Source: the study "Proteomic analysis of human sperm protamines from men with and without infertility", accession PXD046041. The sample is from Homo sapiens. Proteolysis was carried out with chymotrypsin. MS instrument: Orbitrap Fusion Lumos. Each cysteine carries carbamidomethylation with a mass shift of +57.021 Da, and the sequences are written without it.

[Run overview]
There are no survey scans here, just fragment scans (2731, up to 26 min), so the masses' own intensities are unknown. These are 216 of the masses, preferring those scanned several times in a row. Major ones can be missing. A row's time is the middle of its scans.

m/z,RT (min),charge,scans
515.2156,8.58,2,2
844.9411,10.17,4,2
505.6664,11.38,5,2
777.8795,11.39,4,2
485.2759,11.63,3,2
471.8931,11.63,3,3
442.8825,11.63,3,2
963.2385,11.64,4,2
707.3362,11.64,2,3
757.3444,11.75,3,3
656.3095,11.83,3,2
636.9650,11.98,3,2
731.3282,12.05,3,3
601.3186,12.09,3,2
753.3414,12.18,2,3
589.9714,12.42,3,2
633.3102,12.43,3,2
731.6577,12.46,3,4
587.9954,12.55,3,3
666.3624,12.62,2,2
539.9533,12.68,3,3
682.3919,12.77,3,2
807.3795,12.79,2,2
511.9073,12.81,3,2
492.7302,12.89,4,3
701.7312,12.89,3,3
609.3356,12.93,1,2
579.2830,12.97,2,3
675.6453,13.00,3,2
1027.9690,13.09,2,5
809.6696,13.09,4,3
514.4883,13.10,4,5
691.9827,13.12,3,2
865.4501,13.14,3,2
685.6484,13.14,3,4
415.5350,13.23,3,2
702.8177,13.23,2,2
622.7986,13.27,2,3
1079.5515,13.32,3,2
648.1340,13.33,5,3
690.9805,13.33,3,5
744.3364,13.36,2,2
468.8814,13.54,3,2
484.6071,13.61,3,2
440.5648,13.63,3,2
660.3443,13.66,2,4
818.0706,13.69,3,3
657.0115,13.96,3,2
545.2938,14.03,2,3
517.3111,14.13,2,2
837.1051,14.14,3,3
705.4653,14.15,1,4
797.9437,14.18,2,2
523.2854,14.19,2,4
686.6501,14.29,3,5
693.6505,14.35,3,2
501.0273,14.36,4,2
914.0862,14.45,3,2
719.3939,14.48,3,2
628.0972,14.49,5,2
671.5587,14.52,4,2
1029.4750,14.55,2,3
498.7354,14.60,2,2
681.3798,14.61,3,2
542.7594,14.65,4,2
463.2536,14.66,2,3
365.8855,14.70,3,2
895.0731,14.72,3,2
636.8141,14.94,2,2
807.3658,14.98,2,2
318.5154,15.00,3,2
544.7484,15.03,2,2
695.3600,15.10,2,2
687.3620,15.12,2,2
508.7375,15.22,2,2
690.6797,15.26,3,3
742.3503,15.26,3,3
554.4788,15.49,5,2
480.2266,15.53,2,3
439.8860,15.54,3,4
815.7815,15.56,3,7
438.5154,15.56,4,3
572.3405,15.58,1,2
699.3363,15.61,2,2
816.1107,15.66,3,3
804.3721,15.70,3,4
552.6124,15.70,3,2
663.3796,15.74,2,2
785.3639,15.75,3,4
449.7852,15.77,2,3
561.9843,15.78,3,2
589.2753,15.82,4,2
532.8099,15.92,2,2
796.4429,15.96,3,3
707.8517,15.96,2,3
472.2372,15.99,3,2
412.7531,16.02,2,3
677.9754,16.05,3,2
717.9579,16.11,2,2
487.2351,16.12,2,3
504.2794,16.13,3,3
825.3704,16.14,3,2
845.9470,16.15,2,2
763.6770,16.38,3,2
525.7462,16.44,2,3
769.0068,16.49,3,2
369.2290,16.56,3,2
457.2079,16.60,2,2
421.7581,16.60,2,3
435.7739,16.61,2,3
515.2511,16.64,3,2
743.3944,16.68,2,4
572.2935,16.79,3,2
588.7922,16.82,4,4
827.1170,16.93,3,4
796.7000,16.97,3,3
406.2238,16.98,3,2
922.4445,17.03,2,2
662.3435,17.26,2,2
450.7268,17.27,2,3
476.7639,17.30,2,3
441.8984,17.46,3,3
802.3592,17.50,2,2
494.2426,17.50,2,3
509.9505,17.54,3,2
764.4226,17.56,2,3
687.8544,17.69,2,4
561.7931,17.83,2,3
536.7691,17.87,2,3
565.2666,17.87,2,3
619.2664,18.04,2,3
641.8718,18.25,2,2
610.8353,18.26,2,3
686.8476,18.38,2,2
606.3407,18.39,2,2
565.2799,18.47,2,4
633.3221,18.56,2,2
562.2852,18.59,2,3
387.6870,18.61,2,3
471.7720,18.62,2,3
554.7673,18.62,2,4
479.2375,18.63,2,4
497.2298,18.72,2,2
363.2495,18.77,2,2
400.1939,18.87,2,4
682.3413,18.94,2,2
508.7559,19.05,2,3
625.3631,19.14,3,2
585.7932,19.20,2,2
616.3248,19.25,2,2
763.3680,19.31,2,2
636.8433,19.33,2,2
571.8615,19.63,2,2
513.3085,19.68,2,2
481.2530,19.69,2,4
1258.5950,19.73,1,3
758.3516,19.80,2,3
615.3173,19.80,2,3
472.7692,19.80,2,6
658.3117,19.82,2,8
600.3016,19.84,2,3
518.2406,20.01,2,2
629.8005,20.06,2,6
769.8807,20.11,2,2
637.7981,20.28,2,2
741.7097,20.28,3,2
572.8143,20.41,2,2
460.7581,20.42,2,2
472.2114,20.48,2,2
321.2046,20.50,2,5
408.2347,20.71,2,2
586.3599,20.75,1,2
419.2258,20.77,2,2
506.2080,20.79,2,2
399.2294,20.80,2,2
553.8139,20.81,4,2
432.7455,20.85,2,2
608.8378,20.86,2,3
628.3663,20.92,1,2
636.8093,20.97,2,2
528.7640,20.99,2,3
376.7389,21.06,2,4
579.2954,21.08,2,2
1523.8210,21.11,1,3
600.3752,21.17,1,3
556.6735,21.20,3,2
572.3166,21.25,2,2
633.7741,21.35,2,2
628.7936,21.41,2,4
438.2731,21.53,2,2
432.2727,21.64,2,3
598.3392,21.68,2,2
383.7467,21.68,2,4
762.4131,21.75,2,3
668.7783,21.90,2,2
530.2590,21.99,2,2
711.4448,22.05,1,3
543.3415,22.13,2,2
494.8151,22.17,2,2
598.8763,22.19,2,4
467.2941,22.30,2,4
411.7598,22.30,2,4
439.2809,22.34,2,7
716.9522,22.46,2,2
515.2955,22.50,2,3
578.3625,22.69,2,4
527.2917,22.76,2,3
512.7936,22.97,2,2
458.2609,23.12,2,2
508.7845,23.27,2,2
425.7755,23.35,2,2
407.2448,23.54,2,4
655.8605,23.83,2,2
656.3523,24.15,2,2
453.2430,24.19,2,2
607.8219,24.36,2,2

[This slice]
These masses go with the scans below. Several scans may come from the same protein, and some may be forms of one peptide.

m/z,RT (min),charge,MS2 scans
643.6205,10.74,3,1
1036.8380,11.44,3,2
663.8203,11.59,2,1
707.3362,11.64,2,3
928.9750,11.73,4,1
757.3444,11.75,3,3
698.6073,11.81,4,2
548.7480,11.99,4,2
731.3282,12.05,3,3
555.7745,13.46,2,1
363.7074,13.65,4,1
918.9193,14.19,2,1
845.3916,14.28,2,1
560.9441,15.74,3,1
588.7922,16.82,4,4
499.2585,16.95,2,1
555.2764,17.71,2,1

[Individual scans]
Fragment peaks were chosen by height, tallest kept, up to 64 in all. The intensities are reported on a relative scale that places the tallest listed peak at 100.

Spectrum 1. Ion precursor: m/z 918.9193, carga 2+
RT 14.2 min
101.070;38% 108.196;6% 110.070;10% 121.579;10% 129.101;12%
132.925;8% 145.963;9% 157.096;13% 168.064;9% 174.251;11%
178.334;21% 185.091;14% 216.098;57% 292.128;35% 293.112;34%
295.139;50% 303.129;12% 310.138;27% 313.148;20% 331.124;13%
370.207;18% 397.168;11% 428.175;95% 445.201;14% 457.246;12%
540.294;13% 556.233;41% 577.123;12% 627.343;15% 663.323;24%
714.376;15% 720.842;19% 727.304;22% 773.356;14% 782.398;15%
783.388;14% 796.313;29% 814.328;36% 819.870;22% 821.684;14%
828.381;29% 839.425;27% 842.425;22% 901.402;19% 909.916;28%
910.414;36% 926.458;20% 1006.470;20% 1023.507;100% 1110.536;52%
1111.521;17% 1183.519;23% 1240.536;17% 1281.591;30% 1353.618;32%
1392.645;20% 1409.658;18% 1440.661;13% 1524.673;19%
Assignments:
y2 +QY 310.138
y3 +S 397.168
y7 782.398
y8 +G 839.425
y9 +S 926.458
y10 +P 1023.507
y11 +S 1110.536
y13 +GN 1281.591
y14 +Q 1409.658
y15 +D 1524.673
b2 +PS 185.091
b3 +Q 313.148
b4 +D 428.175
b5 +Q 556.233
b7 +GN 727.304
b8 +S 814.328
b12 1183.519
b13 +G 1240.536
b14 +I 1353.618
b15 +S 1440.661
b15++ 720.842
b17++ +SQ 828.381
y2-H2O 292.128
y2-NH3 293.112
y10-NH3 1006.470
y14-NH3 1392.645
b3-H2O 295.139
b8-H2O 796.313
b17-NH3++ 819.870
a2 157.096
precursor-H2O++ 909.916
precursor-NH3++ 910.414
int. SQ 216.098
int. SSQ 303.129
int. SQD 331.124
int. PSGK 370.207
imm(Q) 101.070
Proposed sequence: PSQDQGNSPSGKGISSQY (0.99)

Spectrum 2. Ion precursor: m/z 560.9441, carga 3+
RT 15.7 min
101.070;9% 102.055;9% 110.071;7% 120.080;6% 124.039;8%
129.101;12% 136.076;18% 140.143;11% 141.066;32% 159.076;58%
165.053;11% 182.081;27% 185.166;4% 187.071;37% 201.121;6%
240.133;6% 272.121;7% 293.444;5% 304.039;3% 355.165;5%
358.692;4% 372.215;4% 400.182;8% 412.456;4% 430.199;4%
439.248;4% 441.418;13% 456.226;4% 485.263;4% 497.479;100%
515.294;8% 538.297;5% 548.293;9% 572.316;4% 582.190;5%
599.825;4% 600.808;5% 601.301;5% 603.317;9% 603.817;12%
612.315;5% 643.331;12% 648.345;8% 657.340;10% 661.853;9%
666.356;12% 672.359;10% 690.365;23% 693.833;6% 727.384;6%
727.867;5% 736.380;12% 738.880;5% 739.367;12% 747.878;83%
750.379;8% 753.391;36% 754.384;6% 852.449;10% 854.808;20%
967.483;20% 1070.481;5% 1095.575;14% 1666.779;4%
Assignments:
y1 +Y 182.081
y4 +RSI 538.297
y5 +Q 666.356
y6 +S 753.391
y7 +V 852.449
y8 +D 967.483
y9 +K 1095.575
y9++ 548.293
y10++ +Q 612.315
y11++ +V 661.853
y12++ +G 690.365
y13++ +N(deam) 747.878
b2 +GE 187.071
b13++ 693.833
b14++ +I 750.379
y5-H2O 648.345
y10-H2O++ 603.317
y13-H2O++ 738.880
y13-NH3++ 739.367
a2 159.076
int. SI 201.121
int. N(deam)GV 272.121
int. N(deam)GVQ 400.182
imm(Q) 101.070
imm(E) 102.055
imm(Y) 136.076
y10-H2O++ M+1 603.817
Proposed sequence: GEN(deam)GVQKDVSQRSIY (0.99)

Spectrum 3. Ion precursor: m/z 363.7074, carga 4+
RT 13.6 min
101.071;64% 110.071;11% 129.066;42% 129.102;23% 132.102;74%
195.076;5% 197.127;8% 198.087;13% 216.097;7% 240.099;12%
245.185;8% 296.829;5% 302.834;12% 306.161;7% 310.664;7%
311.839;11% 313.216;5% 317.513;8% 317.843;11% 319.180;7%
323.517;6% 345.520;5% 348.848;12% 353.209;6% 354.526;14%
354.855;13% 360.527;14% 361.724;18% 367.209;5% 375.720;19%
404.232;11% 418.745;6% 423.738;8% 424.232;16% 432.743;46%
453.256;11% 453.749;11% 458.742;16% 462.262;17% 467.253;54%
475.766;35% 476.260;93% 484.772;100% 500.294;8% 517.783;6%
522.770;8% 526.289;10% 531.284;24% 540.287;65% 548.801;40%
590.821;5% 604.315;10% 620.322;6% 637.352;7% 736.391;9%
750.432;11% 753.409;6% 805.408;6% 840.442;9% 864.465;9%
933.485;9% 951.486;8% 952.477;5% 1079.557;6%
Assignments:
y1 +L 132.102
y2 +L 245.185
b4 500.294
b5 +H 637.352
b5++ 319.180
b6 +L 750.432
b6++ 375.720
b7++ +G 404.232
b8++ +G 432.743
b9++ +S 476.260
b9+++ 317.843
b10 +Q 1079.557
b10++ 540.287
b10+++ 360.527
b11++ +Q 604.315
b5-NH3 620.322
b5-NH3++ 310.664
b6-NH3++ 367.209
b8-H2O++ 423.738
b8-NH3++ 424.232
b9-H2O++ 467.253
b10-H2O++ 531.284
int. SQ-H2O 198.087
int. SQ 216.097
imm(Q) 101.071
imm(H) 110.071
Proposed sequence: KSQRHLGGSQQLL (0.99)

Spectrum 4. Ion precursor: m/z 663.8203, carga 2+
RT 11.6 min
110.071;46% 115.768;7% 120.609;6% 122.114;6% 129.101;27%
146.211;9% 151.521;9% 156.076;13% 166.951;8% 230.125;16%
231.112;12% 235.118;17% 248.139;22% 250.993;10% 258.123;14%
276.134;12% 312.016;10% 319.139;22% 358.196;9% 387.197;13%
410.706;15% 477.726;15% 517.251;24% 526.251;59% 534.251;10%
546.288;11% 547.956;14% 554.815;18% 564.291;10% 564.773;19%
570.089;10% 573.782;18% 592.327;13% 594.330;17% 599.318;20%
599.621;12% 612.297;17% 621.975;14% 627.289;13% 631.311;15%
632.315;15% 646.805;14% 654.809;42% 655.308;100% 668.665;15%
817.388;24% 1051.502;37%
Assignments:
y2 +HY 319.139
y5 +KGQ 632.315
y7 +GQ 817.388
y8++ +H 477.726
y9 +P 1051.502
y9++ 526.251
b2 +QF 276.134
b2-H2O 258.123
b10-NH3++ 564.773
a2 248.139
precursor-H2O++ 654.809
precursor-NH3++ 655.308
int. PH 235.118
imm(H) 110.071
Proposed sequence: QFPHGQKGQHY (0.99)

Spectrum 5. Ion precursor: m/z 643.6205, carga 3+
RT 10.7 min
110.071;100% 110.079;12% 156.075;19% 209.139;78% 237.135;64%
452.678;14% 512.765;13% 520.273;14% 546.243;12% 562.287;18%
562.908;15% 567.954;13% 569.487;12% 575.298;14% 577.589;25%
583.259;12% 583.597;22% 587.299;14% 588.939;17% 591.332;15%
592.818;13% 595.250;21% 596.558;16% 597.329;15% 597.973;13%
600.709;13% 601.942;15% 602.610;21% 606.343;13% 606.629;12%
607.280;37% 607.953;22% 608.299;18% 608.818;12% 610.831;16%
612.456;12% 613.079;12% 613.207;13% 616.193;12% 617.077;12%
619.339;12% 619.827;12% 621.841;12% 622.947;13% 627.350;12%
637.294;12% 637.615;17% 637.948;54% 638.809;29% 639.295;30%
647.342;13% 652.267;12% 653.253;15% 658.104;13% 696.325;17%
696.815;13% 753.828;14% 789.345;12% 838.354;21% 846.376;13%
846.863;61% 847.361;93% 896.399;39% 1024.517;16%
Assignments:
y8 1024.517
y8++ 512.765
y10++ +HD 638.809
y11++ +D 696.325
y12++ +N(deam) 753.828
y13++ +A 789.345
y14++ +D 846.863
y15++ +V 896.399
b2 +HV 237.135
b6 653.253
y14-NH3++ 838.354
a2 209.139
precursor-H2O+++ 637.615
precursor-NH3+++ 637.948
imm(H) 110.071
y14++ M+1 847.361
Proposed sequence: HVDAN(deam)DHDQSRKSQQY (0.70); HVDANDHDQSRKSQQ(deam)Y (0.05)
Positional isomers that this scan does not fully resolve.

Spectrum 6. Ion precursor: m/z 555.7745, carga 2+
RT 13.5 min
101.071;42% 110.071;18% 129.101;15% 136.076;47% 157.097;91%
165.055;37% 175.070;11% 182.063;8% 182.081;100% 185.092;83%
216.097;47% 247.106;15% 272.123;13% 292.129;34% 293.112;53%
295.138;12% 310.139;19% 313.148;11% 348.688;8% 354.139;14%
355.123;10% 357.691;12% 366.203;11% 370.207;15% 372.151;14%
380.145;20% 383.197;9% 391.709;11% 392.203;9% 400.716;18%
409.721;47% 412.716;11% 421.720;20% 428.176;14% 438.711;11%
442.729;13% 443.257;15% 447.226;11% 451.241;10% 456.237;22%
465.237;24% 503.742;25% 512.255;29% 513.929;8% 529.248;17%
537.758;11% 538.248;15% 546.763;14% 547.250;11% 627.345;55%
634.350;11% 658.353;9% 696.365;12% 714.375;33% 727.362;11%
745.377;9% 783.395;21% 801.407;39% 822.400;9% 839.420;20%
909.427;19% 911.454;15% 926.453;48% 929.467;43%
Relative to scan 1, the neutral mass is about 726.29 Da lighter. The peaks in common include scan 1's y2, y8 and y9. Shifted by that mass, divided by the ion's charge: that scan's b15 to 714.375 (b8 here), b15++ to 357.691 (b8++ here), b17++ to 465.237 (b10++ here).
Assignments:
y1 +Y 182.081
y2 +Q 310.139
y7++ 391.709
y8 +G 839.420
y9 +S 926.453
y10++ +P 512.255
b2 +SP 185.092
b3 +S 272.123
b7 627.345
b8 +S 714.375
b8++ 357.691
b9 +S 801.407
b10 +Q 929.467
b10++ 465.237
y2-H2O 292.129
y2-NH3 293.112
y3-NH3 380.145
y8-NH3 822.400
y9-NH3 909.427
y10-NH3++ 503.742
b8-H2O 696.365
b8-H2O++ 348.688
b9-H2O 783.395
b9-H2O++ 392.203
b10-H2O 911.454
b10-H2O++ 456.237
a2 157.097
precursor-H2O++ 546.763
int. SS 175.070
int. SQ 216.097
int. PSGK 370.207
imm(Q) 101.071
imm(Y) 136.076
Proposed sequence: SPSGKGISSQY (0.99)

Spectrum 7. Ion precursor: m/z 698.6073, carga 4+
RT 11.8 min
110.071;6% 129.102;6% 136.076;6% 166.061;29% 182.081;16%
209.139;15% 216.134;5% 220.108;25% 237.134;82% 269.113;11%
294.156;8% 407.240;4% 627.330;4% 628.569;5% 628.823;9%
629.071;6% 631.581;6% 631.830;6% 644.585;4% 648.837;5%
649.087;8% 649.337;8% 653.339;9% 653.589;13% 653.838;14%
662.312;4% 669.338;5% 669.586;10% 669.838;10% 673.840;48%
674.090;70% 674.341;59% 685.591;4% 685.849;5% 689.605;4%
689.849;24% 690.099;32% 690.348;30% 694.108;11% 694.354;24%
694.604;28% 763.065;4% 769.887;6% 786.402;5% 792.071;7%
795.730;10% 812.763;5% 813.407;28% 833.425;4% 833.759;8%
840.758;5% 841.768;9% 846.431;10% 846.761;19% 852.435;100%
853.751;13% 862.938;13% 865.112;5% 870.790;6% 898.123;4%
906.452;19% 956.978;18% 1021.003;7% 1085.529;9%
Assignments:
y1 +Y 182.081
y2 +S 269.113
y15++ 769.887
y16++ +S 813.407
y17++ +V 862.938
y18++ +S 906.452
y19++ +T 956.978
y20++ +Q 1021.003
y21++ +E 1085.529
y23+++ +SK 795.730
y24+++ +L 833.425
y25+++ +G 852.435
y26+++ +H 898.123
y26++++ 673.840
b2 +VH 237.134
b3 +G 294.156
b4 +L 407.240
b12++ 627.330
b24+++ 812.763
b25+++ +S 841.768
b26+++ +S 870.790
a2 209.139
precursor-H2O++++ 694.108
precursor-NH3++++ 694.354
int. SK 216.134
imm(H) 110.071
imm(Y) 136.076
y26++++ M+1 674.090
y26++++ M+2 674.341
precursor-NH3++++ M+1 694.604
y24+++ M+1 833.759
Proposed sequence: VHGLSKEQTSVSGAQKGRKQGGSQSSY (0.99)

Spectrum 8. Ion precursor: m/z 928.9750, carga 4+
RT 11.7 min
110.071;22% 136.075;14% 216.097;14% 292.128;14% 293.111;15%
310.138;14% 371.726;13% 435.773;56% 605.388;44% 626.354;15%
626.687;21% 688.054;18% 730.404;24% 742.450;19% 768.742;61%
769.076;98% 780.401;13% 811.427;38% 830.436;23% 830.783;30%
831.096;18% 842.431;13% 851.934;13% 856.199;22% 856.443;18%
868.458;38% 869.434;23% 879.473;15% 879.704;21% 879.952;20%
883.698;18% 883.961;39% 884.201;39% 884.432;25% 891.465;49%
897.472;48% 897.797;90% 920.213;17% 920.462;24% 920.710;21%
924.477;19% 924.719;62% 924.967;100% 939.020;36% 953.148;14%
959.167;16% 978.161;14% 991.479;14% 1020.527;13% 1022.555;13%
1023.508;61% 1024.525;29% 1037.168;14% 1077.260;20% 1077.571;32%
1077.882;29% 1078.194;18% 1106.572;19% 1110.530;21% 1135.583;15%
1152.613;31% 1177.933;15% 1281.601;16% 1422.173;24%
Relative to scan 1, the neutral mass is about 1876.05 Da heavier. Shared peaks include that scan's y2, y10, y11 and y13.
Assignments:
y2 +QY 310.138
y10 1023.508
y11 +S 1110.530
y13 +GN 1281.601
y28++ 1422.173
b5 605.388
b6 +H 742.450
b6++ 371.726
b7++ +K 435.773
b17++ 939.020
b17+++ 626.354
b20+++ +PSQ 730.404
b21++ +D 1152.613
b21+++ 768.742
b22+++ +Q 811.427
b23+++ +G 830.436
b24+++ +N 868.458
b25+++ +S 897.472
b29+++ 1020.527
b34+++ 1177.933
y2-H2O 292.128
y2-NH3 293.111
b19-NH3++ 1022.555
precursor-H2O++++ 924.477
precursor-NH3++++ 924.719
int. SQ 216.097
imm(H) 110.071
imm(Y) 136.075
b17+++ M+1 626.687
b21+++ M+1 769.076
precursor-NH3++++ M+1 924.967
Proposed sequence: RVVIHHKGGKAHRGTQNPSQDQGNSPSGKGISSQY (0.90)

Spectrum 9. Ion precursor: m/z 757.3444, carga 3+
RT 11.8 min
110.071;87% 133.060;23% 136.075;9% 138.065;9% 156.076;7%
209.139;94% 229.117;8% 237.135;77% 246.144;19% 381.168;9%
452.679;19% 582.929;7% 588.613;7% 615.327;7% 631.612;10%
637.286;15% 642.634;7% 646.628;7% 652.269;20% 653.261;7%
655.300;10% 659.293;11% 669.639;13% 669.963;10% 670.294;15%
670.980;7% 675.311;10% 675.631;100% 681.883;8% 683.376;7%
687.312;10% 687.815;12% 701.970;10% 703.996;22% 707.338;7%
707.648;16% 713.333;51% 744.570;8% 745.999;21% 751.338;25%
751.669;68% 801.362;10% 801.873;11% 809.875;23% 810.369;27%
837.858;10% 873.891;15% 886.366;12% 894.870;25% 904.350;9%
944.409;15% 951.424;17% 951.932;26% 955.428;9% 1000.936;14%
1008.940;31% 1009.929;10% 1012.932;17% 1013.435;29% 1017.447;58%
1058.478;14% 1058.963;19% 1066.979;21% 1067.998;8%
Assignments:
y1 +N 133.060
y2 +L 246.144
y17++ 1017.447
y18++ +V 1066.979
b2 +HV 237.135
b6 652.269
b8 +HD 904.350
b8++ 452.679
b14++ 809.875
b15++ +Q 873.891
b16++ +Y 955.428
b17++ +D 1012.932
y2-NH3 229.117
y16-NH3++ 951.424
y17-NH3++ 1008.940
y18-NH3++ 1058.478
b14-NH3++ 801.362
a2 209.139
precursor-H2O+++ 751.338
precursor-NH3+++ 751.669
imm(H) 110.071
imm(Y) 136.075
b14++ M+1 810.369
y16-NH3++ M+1 951.932
b17++ M+1 1013.435
Proposed sequence: HVDANDHDQSRKSQQYDLN (0.99)

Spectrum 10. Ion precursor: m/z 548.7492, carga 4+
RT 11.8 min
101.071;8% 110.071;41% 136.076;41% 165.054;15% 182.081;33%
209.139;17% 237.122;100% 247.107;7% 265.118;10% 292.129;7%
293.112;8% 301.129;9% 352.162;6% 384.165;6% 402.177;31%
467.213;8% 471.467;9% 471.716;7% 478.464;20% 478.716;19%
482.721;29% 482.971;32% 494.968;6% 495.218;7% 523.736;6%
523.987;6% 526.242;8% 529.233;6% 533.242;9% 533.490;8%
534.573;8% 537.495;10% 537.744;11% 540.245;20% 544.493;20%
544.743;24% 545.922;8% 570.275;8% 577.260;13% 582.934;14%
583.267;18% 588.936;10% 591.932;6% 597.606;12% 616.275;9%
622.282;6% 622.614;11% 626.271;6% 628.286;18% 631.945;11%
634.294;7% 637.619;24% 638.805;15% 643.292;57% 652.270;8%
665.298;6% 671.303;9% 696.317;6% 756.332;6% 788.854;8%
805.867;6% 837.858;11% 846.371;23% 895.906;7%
Assignments:
y1 +Y 182.081
y9++ 570.275
y10++ +H 638.805
y11++ +D 696.317
y13++ +AN 788.854
y13+++ 526.242
y14++ +D 846.371
y15++ +V 895.906
y15+++ 597.606
y16+++ +H 643.292
y16++++ 482.721
b2 +TY 265.118
b3 +H 402.177
b5 +VD 616.275
b16+++ 628.286
y2-H2O 292.129
y2-NH3 293.112
y14-NH3++ 837.858
b2-H2O 247.107
b3-H2O 384.165
a2 237.122
precursor-NH3++++ 544.493
int. YH 301.129
int. HVD 352.162
imm(Q) 101.071
imm(H) 110.071
imm(Y) 136.076
y16++++ M+1 482.971
precursor-NH3++++ M+1 544.743
Proposed sequence: TYHVDANDHDQSRKSQQY (0.99)

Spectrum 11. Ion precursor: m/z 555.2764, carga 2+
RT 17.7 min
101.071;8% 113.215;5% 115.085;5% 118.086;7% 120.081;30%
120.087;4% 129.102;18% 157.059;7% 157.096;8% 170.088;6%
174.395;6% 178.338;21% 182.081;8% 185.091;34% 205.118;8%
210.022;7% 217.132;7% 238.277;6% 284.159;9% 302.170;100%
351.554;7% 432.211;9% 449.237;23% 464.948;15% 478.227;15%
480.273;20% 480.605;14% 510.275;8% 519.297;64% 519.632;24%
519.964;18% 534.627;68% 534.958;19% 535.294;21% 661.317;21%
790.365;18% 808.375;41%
Assignments:
y1 +V 118.086
y2 +S 205.118
y3 +P 302.170
y4 +F 449.237
b4 432.211
b6 +TQ 661.317
b7 +F 808.375
y3-H2O 284.159
b7-H2O 790.365
int. TTQF 478.227
imm(Q) 101.071
imm(F) 120.081
Proposed sequence: SDKTTQFPSV (0.99)

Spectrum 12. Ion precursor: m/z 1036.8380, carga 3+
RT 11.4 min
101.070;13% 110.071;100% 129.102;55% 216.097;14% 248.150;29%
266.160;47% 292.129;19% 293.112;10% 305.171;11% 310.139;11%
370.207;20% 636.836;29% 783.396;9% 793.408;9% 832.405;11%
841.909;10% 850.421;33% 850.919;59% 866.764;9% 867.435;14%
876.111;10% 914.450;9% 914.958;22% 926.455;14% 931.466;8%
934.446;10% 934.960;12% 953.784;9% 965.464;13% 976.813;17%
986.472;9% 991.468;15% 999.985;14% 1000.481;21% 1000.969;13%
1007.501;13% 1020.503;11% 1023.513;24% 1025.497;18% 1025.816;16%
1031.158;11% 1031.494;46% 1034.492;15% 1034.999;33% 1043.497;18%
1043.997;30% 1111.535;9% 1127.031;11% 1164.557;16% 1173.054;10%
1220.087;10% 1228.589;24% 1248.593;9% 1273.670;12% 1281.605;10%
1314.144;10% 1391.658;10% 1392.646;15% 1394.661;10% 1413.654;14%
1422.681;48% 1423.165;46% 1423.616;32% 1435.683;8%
Compared with scan 8, this peptide measures about 604.38 Da lighter. Recurring here: scan 8's y2, y10 and y13. Moved by the same mass, divided by the ion's charge: that scan's b17++ to 636.836 (b12++ here), b21++ to 850.421 (b16++ here).
Assignments:
y2 +QY 310.139
y9 926.455
y10 +P 1023.513
y13 +GNS 1281.605
b2 +HK 266.160
b12++ 636.836
b16++ 850.421
b17++ +Q 914.450
b19++ +GN 999.985
b20++ +S 1043.497
y2-H2O 292.129
y2-NH3 293.112
y14-H2O 1391.658
y14-NH3 1392.646
y28-NH3++ 1413.654
b2-H2O 248.150
b3-H2O 305.171
b16-NH3++ 841.909
b18-NH3++ 934.446
b19-NH3++ 991.468
b20-H2O++ 1034.492
b22-NH3++ 1127.031
precursor-NH3+++ 1031.158
int. SQ 216.097
int. PSGK 370.207
imm(Q) 101.070
imm(H) 110.071
b16++ M+1 850.919
b19++ M+1 1000.481
b20-H2O++ M+1 1034.999
b20++ M+1 1043.997
Proposed sequence: HKGGKAHRGTQNPSQDQGNSPSGKGISSQY (0.90)

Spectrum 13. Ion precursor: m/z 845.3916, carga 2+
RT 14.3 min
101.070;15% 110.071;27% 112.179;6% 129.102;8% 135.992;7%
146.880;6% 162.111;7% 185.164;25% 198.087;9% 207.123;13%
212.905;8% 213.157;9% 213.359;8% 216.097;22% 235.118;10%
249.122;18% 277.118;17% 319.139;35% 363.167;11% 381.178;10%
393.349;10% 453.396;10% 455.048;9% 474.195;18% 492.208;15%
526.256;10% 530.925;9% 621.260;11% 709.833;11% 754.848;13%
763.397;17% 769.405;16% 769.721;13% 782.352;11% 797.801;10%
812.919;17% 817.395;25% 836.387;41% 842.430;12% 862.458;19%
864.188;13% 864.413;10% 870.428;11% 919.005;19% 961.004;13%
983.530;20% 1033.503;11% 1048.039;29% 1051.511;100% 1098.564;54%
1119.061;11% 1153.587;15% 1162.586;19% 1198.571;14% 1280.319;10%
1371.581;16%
Against scan 4, this peptide measures about 363.14 Da heavier. Recurring here: that scan's y2, y7, y9 and y9++.
Assignments:
y2 +HY 319.139
y7 817.395
y9 +PH 1051.511
y9++ 526.256
y10 +F 1198.571
b2 +EF 277.118
b4 +SQ 492.208
b13++ 754.848
b4-H2O 474.195
b5-H2O 621.260
a2 249.122
precursor-H2O++ 836.387
int. FSQ 363.167
imm(Q) 101.070
imm(H) 110.071
Proposed sequence: EFSQFPHGQKGQHY (0.90)

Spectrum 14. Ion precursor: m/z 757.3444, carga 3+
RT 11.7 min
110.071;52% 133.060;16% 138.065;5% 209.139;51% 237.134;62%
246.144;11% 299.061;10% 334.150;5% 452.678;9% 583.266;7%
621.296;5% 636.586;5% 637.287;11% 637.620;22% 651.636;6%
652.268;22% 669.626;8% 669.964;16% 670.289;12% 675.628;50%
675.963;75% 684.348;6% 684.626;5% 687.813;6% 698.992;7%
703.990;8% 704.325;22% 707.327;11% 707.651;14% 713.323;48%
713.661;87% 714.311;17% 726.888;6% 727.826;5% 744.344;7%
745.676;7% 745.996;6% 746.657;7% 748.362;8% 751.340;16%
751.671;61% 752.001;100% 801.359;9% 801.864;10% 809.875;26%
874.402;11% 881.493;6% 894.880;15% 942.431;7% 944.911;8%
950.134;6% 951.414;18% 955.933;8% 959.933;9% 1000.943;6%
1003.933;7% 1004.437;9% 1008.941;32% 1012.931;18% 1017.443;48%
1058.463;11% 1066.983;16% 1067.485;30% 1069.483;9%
Same precursor as scan 9 and at about the same time. The peaks in common include that scan's b6, b8++, b14++, b17++, y1, y2, y17++ and y18++.
Assignments:
y1 +N 133.060
y2 +L 246.144
y16++ 959.933
y17++ +D 1017.443
y18++ +V 1066.983
b2 +HV 237.134
b6 652.268
b8++ +HD 452.678
b14++ 809.875
b17++ +QYD 1012.931
b18++ +L 1069.483
y16-NH3++ 951.414
y17-NH3++ 1008.941
y18-NH3++ 1058.463
b3-H2O 334.150
b14-NH3++ 801.359
b17-H2O++ 1003.933
b17-NH3++ 1004.437
a2 209.139
precursor-H2O+++ 751.340
precursor-NH3+++ 751.671
imm(H) 110.071
precursor-NH3+++ M+1 752.001
b14-NH3++ M+1 801.864
y18++ M+1 1067.485
Proposed sequence: HVDANDHDQSRKSQQYDLN (0.90)

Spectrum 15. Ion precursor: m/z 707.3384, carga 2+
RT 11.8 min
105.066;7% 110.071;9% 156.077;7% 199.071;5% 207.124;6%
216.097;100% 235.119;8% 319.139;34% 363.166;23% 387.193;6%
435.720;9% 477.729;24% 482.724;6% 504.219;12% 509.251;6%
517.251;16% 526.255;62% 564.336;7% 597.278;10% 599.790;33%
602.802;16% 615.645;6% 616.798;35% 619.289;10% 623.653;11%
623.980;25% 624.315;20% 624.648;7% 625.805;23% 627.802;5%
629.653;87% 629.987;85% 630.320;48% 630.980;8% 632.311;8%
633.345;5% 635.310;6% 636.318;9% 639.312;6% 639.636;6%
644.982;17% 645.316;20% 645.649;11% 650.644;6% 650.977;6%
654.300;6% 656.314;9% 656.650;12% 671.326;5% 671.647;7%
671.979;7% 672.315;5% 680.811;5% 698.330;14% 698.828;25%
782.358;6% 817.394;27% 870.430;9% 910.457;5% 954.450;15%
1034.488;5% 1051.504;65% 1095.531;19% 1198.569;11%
Compared with scan 4, this peptide measures about 87.04 Da heavier. Shared peaks include that scan's y2, y5, y7, y8++, y9 and y9++. Moved by the same mass: that scan's b2 to 363.166 (b3 here).
Assignments:
y2 +HY 319.139
y4 +GQ 504.219
y5 +K 632.311
y7 +GQ 817.394
y8 +H 954.450
y8++ 477.729
y9 +P 1051.504
y9++ 526.255
y10 +F 1198.569
y10++ 599.790
b2 +SQ 216.097
b3 +F 363.166
b5 +PH 597.278
b6 +G 654.300
b7 +Q 782.358
b8 +K 910.457
b10 +GQ 1095.531
b11++ +H 616.798
b2-NH3 199.071
precursor-H2O++ 698.330
precursor-NH3++ 698.828
int. PH-CO 207.124
int. PH 235.119
imm(H) 110.071
Proposed sequence: SQFPHGQKGQHY (0.99)

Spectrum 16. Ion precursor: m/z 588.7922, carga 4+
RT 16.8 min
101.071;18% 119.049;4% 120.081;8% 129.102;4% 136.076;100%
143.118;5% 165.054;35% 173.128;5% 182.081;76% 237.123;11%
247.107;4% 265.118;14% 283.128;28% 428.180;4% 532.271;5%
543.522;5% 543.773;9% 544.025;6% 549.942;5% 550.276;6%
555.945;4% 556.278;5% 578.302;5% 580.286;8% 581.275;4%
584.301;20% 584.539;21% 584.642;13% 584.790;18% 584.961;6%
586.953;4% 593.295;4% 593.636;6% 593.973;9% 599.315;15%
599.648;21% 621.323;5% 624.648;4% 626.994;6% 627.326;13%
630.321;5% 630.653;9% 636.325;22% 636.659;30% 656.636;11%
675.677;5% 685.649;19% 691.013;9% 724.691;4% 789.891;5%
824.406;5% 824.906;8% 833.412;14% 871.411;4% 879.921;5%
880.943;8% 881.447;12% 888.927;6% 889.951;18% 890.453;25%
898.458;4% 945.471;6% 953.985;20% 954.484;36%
Assignments:
y1 +Y 182.081
y2 +T 283.128
b11++ 580.286
b15++ 789.891
b16++ +S 833.412
b16+++ 555.945
b17++ +I 889.951
b17+++ 593.636
b18++ +Q 953.985
b18+++ 636.325
y2-H2O 265.118
y3-H2O 428.180
b16-H2O++ 824.406
b16-NH3++ 824.906
b17-H2O++ 880.943
b17-NH3++ 881.447
b18-NH3++ 945.471
precursor-NH3++++ 584.539
imm(Q) 101.071
imm(F) 120.081
imm(Y) 136.076
b16+++ M+1 556.278
precursor-NH3++++ M+1 584.790
b17+++ M+1 593.973
b18+++ M+1 636.659
b17++ M+1 890.453
b18++ M+1 954.484
Proposed sequence: SGQKGKQQTESKGSFSIQYTY (0.90)

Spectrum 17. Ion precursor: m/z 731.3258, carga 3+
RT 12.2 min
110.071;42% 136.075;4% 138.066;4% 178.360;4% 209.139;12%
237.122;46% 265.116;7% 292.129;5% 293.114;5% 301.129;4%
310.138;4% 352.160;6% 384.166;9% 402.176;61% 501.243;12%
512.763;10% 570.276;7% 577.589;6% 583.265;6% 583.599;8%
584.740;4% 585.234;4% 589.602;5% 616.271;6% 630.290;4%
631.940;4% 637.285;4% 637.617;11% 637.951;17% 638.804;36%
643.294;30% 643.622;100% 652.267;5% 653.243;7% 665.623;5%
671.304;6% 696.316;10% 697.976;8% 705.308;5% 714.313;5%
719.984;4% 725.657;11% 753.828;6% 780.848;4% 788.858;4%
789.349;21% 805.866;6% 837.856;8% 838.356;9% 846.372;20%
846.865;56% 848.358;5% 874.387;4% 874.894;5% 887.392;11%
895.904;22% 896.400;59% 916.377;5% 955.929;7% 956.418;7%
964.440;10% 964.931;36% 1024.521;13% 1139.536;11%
Same neutral mass as scan 10, in a different charge state and at about the same time. Shared peaks include that scan's b5, y9++, y10++, y11++, y13++, y14++, y15++ and y16+++.
Assignments:
y2 +QY 310.138
y8 1024.521
y8++ 512.763
y9 +D 1139.536
y9++ 570.276
y10++ +H 638.804
y11++ +D 696.316
y13++ +AN 788.858
y14++ +D 846.372
y15++ +V 895.904
y16++ +H 964.440
y16+++ 643.294
b2 +TY 265.116
b3 +H 402.176
b4 +V 501.243
b5 +D 616.271
b8 +AND 916.377
b10++ +HD 584.740
y2-H2O 292.129
y2-NH3 293.114
y10-NH3++ 630.290
y14-NH3++ 837.856
y15-NH3++ 887.392
y16-NH3++ 955.929
b3-H2O 384.166
a2 237.122
precursor-NH3+++ 725.657
int. YH 301.129
int. HVD 352.160
imm(H) 110.071
imm(Y) 136.075
y14-NH3++ M+1 838.356
Proposed sequence: TYHVDANDHDQSRKSQQY (0.90)

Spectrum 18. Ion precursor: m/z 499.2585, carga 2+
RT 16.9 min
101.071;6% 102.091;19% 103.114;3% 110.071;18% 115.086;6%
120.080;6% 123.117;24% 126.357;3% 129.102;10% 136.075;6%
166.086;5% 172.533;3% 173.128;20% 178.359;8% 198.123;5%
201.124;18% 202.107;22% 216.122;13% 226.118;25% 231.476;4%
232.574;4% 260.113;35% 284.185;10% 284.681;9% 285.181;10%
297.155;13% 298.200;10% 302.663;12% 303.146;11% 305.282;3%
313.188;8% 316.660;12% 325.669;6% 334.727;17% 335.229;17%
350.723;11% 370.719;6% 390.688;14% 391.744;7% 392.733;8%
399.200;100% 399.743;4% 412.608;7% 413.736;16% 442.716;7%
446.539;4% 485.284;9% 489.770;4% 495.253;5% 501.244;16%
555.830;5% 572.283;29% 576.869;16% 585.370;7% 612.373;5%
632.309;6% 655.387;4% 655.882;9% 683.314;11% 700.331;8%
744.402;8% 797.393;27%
Assignments:
y1 +F 166.086
y2 +H 303.146
y4 +PT 501.244
y5 +A 572.283
y6 +Q 700.331
y7 +P 797.393
y7++ 399.200
y8++ +S 442.716
b2 +IS 201.124
y6-NH3 683.314
y7-NH3++ 390.688
a2 173.128
int. PQA 297.155
int. PQAPT 495.253
int. PQAPTH 632.309
imm(Q) 101.071
imm(H) 110.071
imm(F) 120.080
Proposed sequence: ISPQAPTHF (0.99)

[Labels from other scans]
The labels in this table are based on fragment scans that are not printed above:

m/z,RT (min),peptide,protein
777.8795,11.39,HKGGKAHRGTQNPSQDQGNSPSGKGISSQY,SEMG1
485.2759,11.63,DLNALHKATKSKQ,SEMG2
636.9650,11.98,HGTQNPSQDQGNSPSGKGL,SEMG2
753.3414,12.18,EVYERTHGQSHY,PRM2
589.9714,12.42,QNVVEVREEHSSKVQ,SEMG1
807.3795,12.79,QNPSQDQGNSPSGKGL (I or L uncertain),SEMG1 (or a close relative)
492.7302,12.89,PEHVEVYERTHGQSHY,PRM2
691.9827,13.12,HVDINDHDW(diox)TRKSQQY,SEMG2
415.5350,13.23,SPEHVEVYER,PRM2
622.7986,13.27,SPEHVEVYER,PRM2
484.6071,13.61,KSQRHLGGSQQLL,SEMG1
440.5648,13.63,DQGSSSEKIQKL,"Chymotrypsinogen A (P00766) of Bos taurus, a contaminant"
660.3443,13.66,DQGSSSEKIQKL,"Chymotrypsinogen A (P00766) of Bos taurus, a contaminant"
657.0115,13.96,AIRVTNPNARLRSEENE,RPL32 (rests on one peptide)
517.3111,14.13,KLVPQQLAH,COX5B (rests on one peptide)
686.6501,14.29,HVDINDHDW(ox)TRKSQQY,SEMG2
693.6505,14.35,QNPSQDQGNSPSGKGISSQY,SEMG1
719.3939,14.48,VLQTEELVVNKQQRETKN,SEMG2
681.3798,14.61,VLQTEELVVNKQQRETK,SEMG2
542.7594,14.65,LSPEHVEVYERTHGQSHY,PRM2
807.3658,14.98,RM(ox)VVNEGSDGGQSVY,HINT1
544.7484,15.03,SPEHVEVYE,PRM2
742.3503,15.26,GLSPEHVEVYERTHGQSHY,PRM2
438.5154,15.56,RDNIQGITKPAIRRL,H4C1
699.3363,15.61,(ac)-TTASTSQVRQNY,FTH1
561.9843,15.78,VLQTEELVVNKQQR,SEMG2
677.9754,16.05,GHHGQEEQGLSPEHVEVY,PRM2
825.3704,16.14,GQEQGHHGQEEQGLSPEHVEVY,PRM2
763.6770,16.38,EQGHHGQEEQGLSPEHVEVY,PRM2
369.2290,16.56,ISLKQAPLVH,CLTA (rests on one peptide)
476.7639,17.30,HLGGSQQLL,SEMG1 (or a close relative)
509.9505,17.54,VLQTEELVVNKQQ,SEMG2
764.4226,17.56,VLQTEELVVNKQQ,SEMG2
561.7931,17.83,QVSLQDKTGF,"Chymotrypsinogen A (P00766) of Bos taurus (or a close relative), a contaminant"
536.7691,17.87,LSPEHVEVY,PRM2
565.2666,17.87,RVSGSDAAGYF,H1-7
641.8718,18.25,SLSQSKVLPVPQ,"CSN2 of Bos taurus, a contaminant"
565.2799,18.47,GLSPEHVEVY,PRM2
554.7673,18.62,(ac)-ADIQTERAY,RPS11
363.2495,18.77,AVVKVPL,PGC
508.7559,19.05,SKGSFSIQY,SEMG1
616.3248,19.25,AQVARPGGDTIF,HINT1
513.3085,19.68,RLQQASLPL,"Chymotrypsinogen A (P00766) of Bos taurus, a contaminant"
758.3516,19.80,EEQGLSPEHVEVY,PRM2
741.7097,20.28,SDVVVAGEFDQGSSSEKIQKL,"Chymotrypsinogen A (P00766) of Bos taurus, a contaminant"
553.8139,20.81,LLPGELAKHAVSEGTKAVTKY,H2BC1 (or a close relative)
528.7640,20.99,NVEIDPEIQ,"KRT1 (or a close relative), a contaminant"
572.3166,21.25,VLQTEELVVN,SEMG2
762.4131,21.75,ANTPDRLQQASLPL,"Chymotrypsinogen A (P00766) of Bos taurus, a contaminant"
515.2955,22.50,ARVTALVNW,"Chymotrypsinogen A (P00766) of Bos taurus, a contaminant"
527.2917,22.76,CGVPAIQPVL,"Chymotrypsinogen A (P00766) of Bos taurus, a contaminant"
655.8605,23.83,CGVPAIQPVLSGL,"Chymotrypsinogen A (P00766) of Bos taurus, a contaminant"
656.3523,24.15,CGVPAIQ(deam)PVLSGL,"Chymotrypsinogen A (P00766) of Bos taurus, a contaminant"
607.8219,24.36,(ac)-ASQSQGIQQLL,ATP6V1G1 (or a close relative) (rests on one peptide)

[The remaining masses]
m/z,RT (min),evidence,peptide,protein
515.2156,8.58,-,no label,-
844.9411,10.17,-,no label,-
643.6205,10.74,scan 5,HVDAN(deam)DHDQSRKSQQY (uncertain),"SEMG1, if the peptide is right"
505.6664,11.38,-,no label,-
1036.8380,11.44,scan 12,HKGGKAHRGTQNPSQDQGNSPSGKGISSQY,SEMG1
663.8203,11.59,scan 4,QFPHGQKGQHY,SEMG1 (or a close relative)
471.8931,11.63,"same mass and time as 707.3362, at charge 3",SQFPHGQKGQHY,SEMG1 (or a close relative)
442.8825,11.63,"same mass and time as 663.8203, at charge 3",QFPHGQKGQHY,SEMG1 (or a close relative)
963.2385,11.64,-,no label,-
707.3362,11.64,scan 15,SQFPHGQKGQHY,SEMG1 (or a close relative)
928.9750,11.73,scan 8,RVVIHHKGGKAHRGTQNPSQDQGNSPSGKGISSQY,SEMG1
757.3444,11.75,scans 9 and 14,HVDANDHDQSRKSQQYDLN,SEMG1
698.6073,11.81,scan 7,VHGLSKEQTSVSGAQKGRKQGGSQSSY,SEMG1
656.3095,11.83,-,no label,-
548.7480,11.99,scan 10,TYHVDANDHDQSRKSQQY,SEMG1
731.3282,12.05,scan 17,TYHVDANDHDQSRKSQQY,SEMG1
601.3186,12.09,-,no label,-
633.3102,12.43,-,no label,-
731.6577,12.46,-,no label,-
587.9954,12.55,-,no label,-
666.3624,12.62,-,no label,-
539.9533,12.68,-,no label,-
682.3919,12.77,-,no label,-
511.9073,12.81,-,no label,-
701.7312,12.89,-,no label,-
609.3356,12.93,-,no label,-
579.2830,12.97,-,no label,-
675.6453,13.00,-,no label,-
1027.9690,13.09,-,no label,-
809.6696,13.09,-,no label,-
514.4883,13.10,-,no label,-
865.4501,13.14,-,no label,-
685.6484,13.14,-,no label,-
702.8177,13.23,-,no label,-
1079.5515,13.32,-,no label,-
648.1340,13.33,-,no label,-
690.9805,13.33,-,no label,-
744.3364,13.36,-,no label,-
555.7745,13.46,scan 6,SPSGKGISSQY,SEMG1
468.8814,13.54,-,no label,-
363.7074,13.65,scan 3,KSQRHLGGSQQLL,SEMG1
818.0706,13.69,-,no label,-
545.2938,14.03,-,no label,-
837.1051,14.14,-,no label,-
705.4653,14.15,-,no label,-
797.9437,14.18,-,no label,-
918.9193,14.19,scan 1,PSQDQGNSPSGKGISSQY,SEMG1
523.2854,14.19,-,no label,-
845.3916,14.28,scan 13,EFSQFPHGQKGQHY,SEMG1
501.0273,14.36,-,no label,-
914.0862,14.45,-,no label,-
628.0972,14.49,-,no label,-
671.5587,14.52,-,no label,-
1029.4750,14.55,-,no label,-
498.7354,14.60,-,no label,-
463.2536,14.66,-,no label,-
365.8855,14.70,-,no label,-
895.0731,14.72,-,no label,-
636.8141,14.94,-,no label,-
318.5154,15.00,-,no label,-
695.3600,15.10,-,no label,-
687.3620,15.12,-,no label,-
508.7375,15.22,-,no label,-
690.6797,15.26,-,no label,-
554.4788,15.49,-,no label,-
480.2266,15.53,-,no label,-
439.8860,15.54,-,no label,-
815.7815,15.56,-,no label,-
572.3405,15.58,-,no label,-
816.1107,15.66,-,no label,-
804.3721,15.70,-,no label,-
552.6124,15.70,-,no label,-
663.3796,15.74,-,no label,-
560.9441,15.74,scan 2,GEN(deam)GVQKDVSQRSIY,SEMG1
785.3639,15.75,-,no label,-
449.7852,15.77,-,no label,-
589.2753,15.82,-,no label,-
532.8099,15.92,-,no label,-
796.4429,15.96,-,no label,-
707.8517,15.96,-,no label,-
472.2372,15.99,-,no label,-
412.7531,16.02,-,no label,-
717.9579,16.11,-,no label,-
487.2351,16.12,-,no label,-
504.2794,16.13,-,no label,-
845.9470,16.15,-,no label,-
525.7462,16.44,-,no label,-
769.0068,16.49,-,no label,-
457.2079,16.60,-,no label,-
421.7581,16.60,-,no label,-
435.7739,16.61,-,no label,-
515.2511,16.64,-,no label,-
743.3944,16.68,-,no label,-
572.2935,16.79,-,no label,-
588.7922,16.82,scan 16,SGQKGKQQTESKGSFSIQYTY,SEMG1
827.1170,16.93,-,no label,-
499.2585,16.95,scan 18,ISPQAPTHF,HINT1
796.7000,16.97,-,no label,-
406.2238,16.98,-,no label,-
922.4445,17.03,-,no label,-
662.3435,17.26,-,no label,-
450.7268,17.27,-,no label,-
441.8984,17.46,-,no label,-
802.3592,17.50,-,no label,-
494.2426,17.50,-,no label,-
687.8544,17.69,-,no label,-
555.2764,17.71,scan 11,SDKTTQFPSV,CABYR
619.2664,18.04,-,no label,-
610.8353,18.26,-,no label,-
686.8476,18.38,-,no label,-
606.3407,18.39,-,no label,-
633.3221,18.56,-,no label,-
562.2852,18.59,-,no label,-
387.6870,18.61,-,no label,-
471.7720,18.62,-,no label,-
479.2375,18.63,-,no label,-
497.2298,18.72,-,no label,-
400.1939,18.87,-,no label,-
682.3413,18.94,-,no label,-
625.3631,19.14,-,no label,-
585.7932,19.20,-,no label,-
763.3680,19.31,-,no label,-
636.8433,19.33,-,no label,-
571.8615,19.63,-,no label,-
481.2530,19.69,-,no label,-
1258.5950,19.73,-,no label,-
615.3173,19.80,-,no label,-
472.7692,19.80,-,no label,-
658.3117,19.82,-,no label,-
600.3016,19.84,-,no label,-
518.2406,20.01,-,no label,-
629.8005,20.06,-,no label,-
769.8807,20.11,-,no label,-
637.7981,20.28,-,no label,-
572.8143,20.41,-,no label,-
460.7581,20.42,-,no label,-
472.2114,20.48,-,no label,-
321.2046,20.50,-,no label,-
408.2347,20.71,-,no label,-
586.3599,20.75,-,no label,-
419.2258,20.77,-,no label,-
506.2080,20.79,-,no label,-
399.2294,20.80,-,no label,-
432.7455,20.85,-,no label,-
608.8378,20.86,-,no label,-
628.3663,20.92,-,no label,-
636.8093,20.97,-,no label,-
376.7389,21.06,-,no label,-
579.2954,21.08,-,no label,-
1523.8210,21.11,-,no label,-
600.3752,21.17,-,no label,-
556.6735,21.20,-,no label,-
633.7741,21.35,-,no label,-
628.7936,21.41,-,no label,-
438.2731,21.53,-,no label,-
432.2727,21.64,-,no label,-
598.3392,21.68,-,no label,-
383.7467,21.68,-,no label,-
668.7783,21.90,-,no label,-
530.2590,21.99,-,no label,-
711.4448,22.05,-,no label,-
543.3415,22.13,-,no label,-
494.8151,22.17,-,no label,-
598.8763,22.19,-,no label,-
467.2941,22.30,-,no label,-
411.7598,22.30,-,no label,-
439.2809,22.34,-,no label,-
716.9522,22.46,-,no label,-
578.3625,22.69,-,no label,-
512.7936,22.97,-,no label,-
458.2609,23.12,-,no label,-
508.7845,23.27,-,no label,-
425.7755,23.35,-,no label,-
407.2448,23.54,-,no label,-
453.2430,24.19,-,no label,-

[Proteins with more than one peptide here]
- Scans 1, 2, 3, 4, 6, 7, 8, 9, 10, 12, 13, 14, 15, 16 and 17: 13 peptides of Semenogelin-1 (SEMG1, P04279). These scans cover residues 35-88, 95-107, 125-159, 168-194 and 361-375 of its 462 residues. 2 of the peptides could also come from a close relative. Scan 5 may belong here too.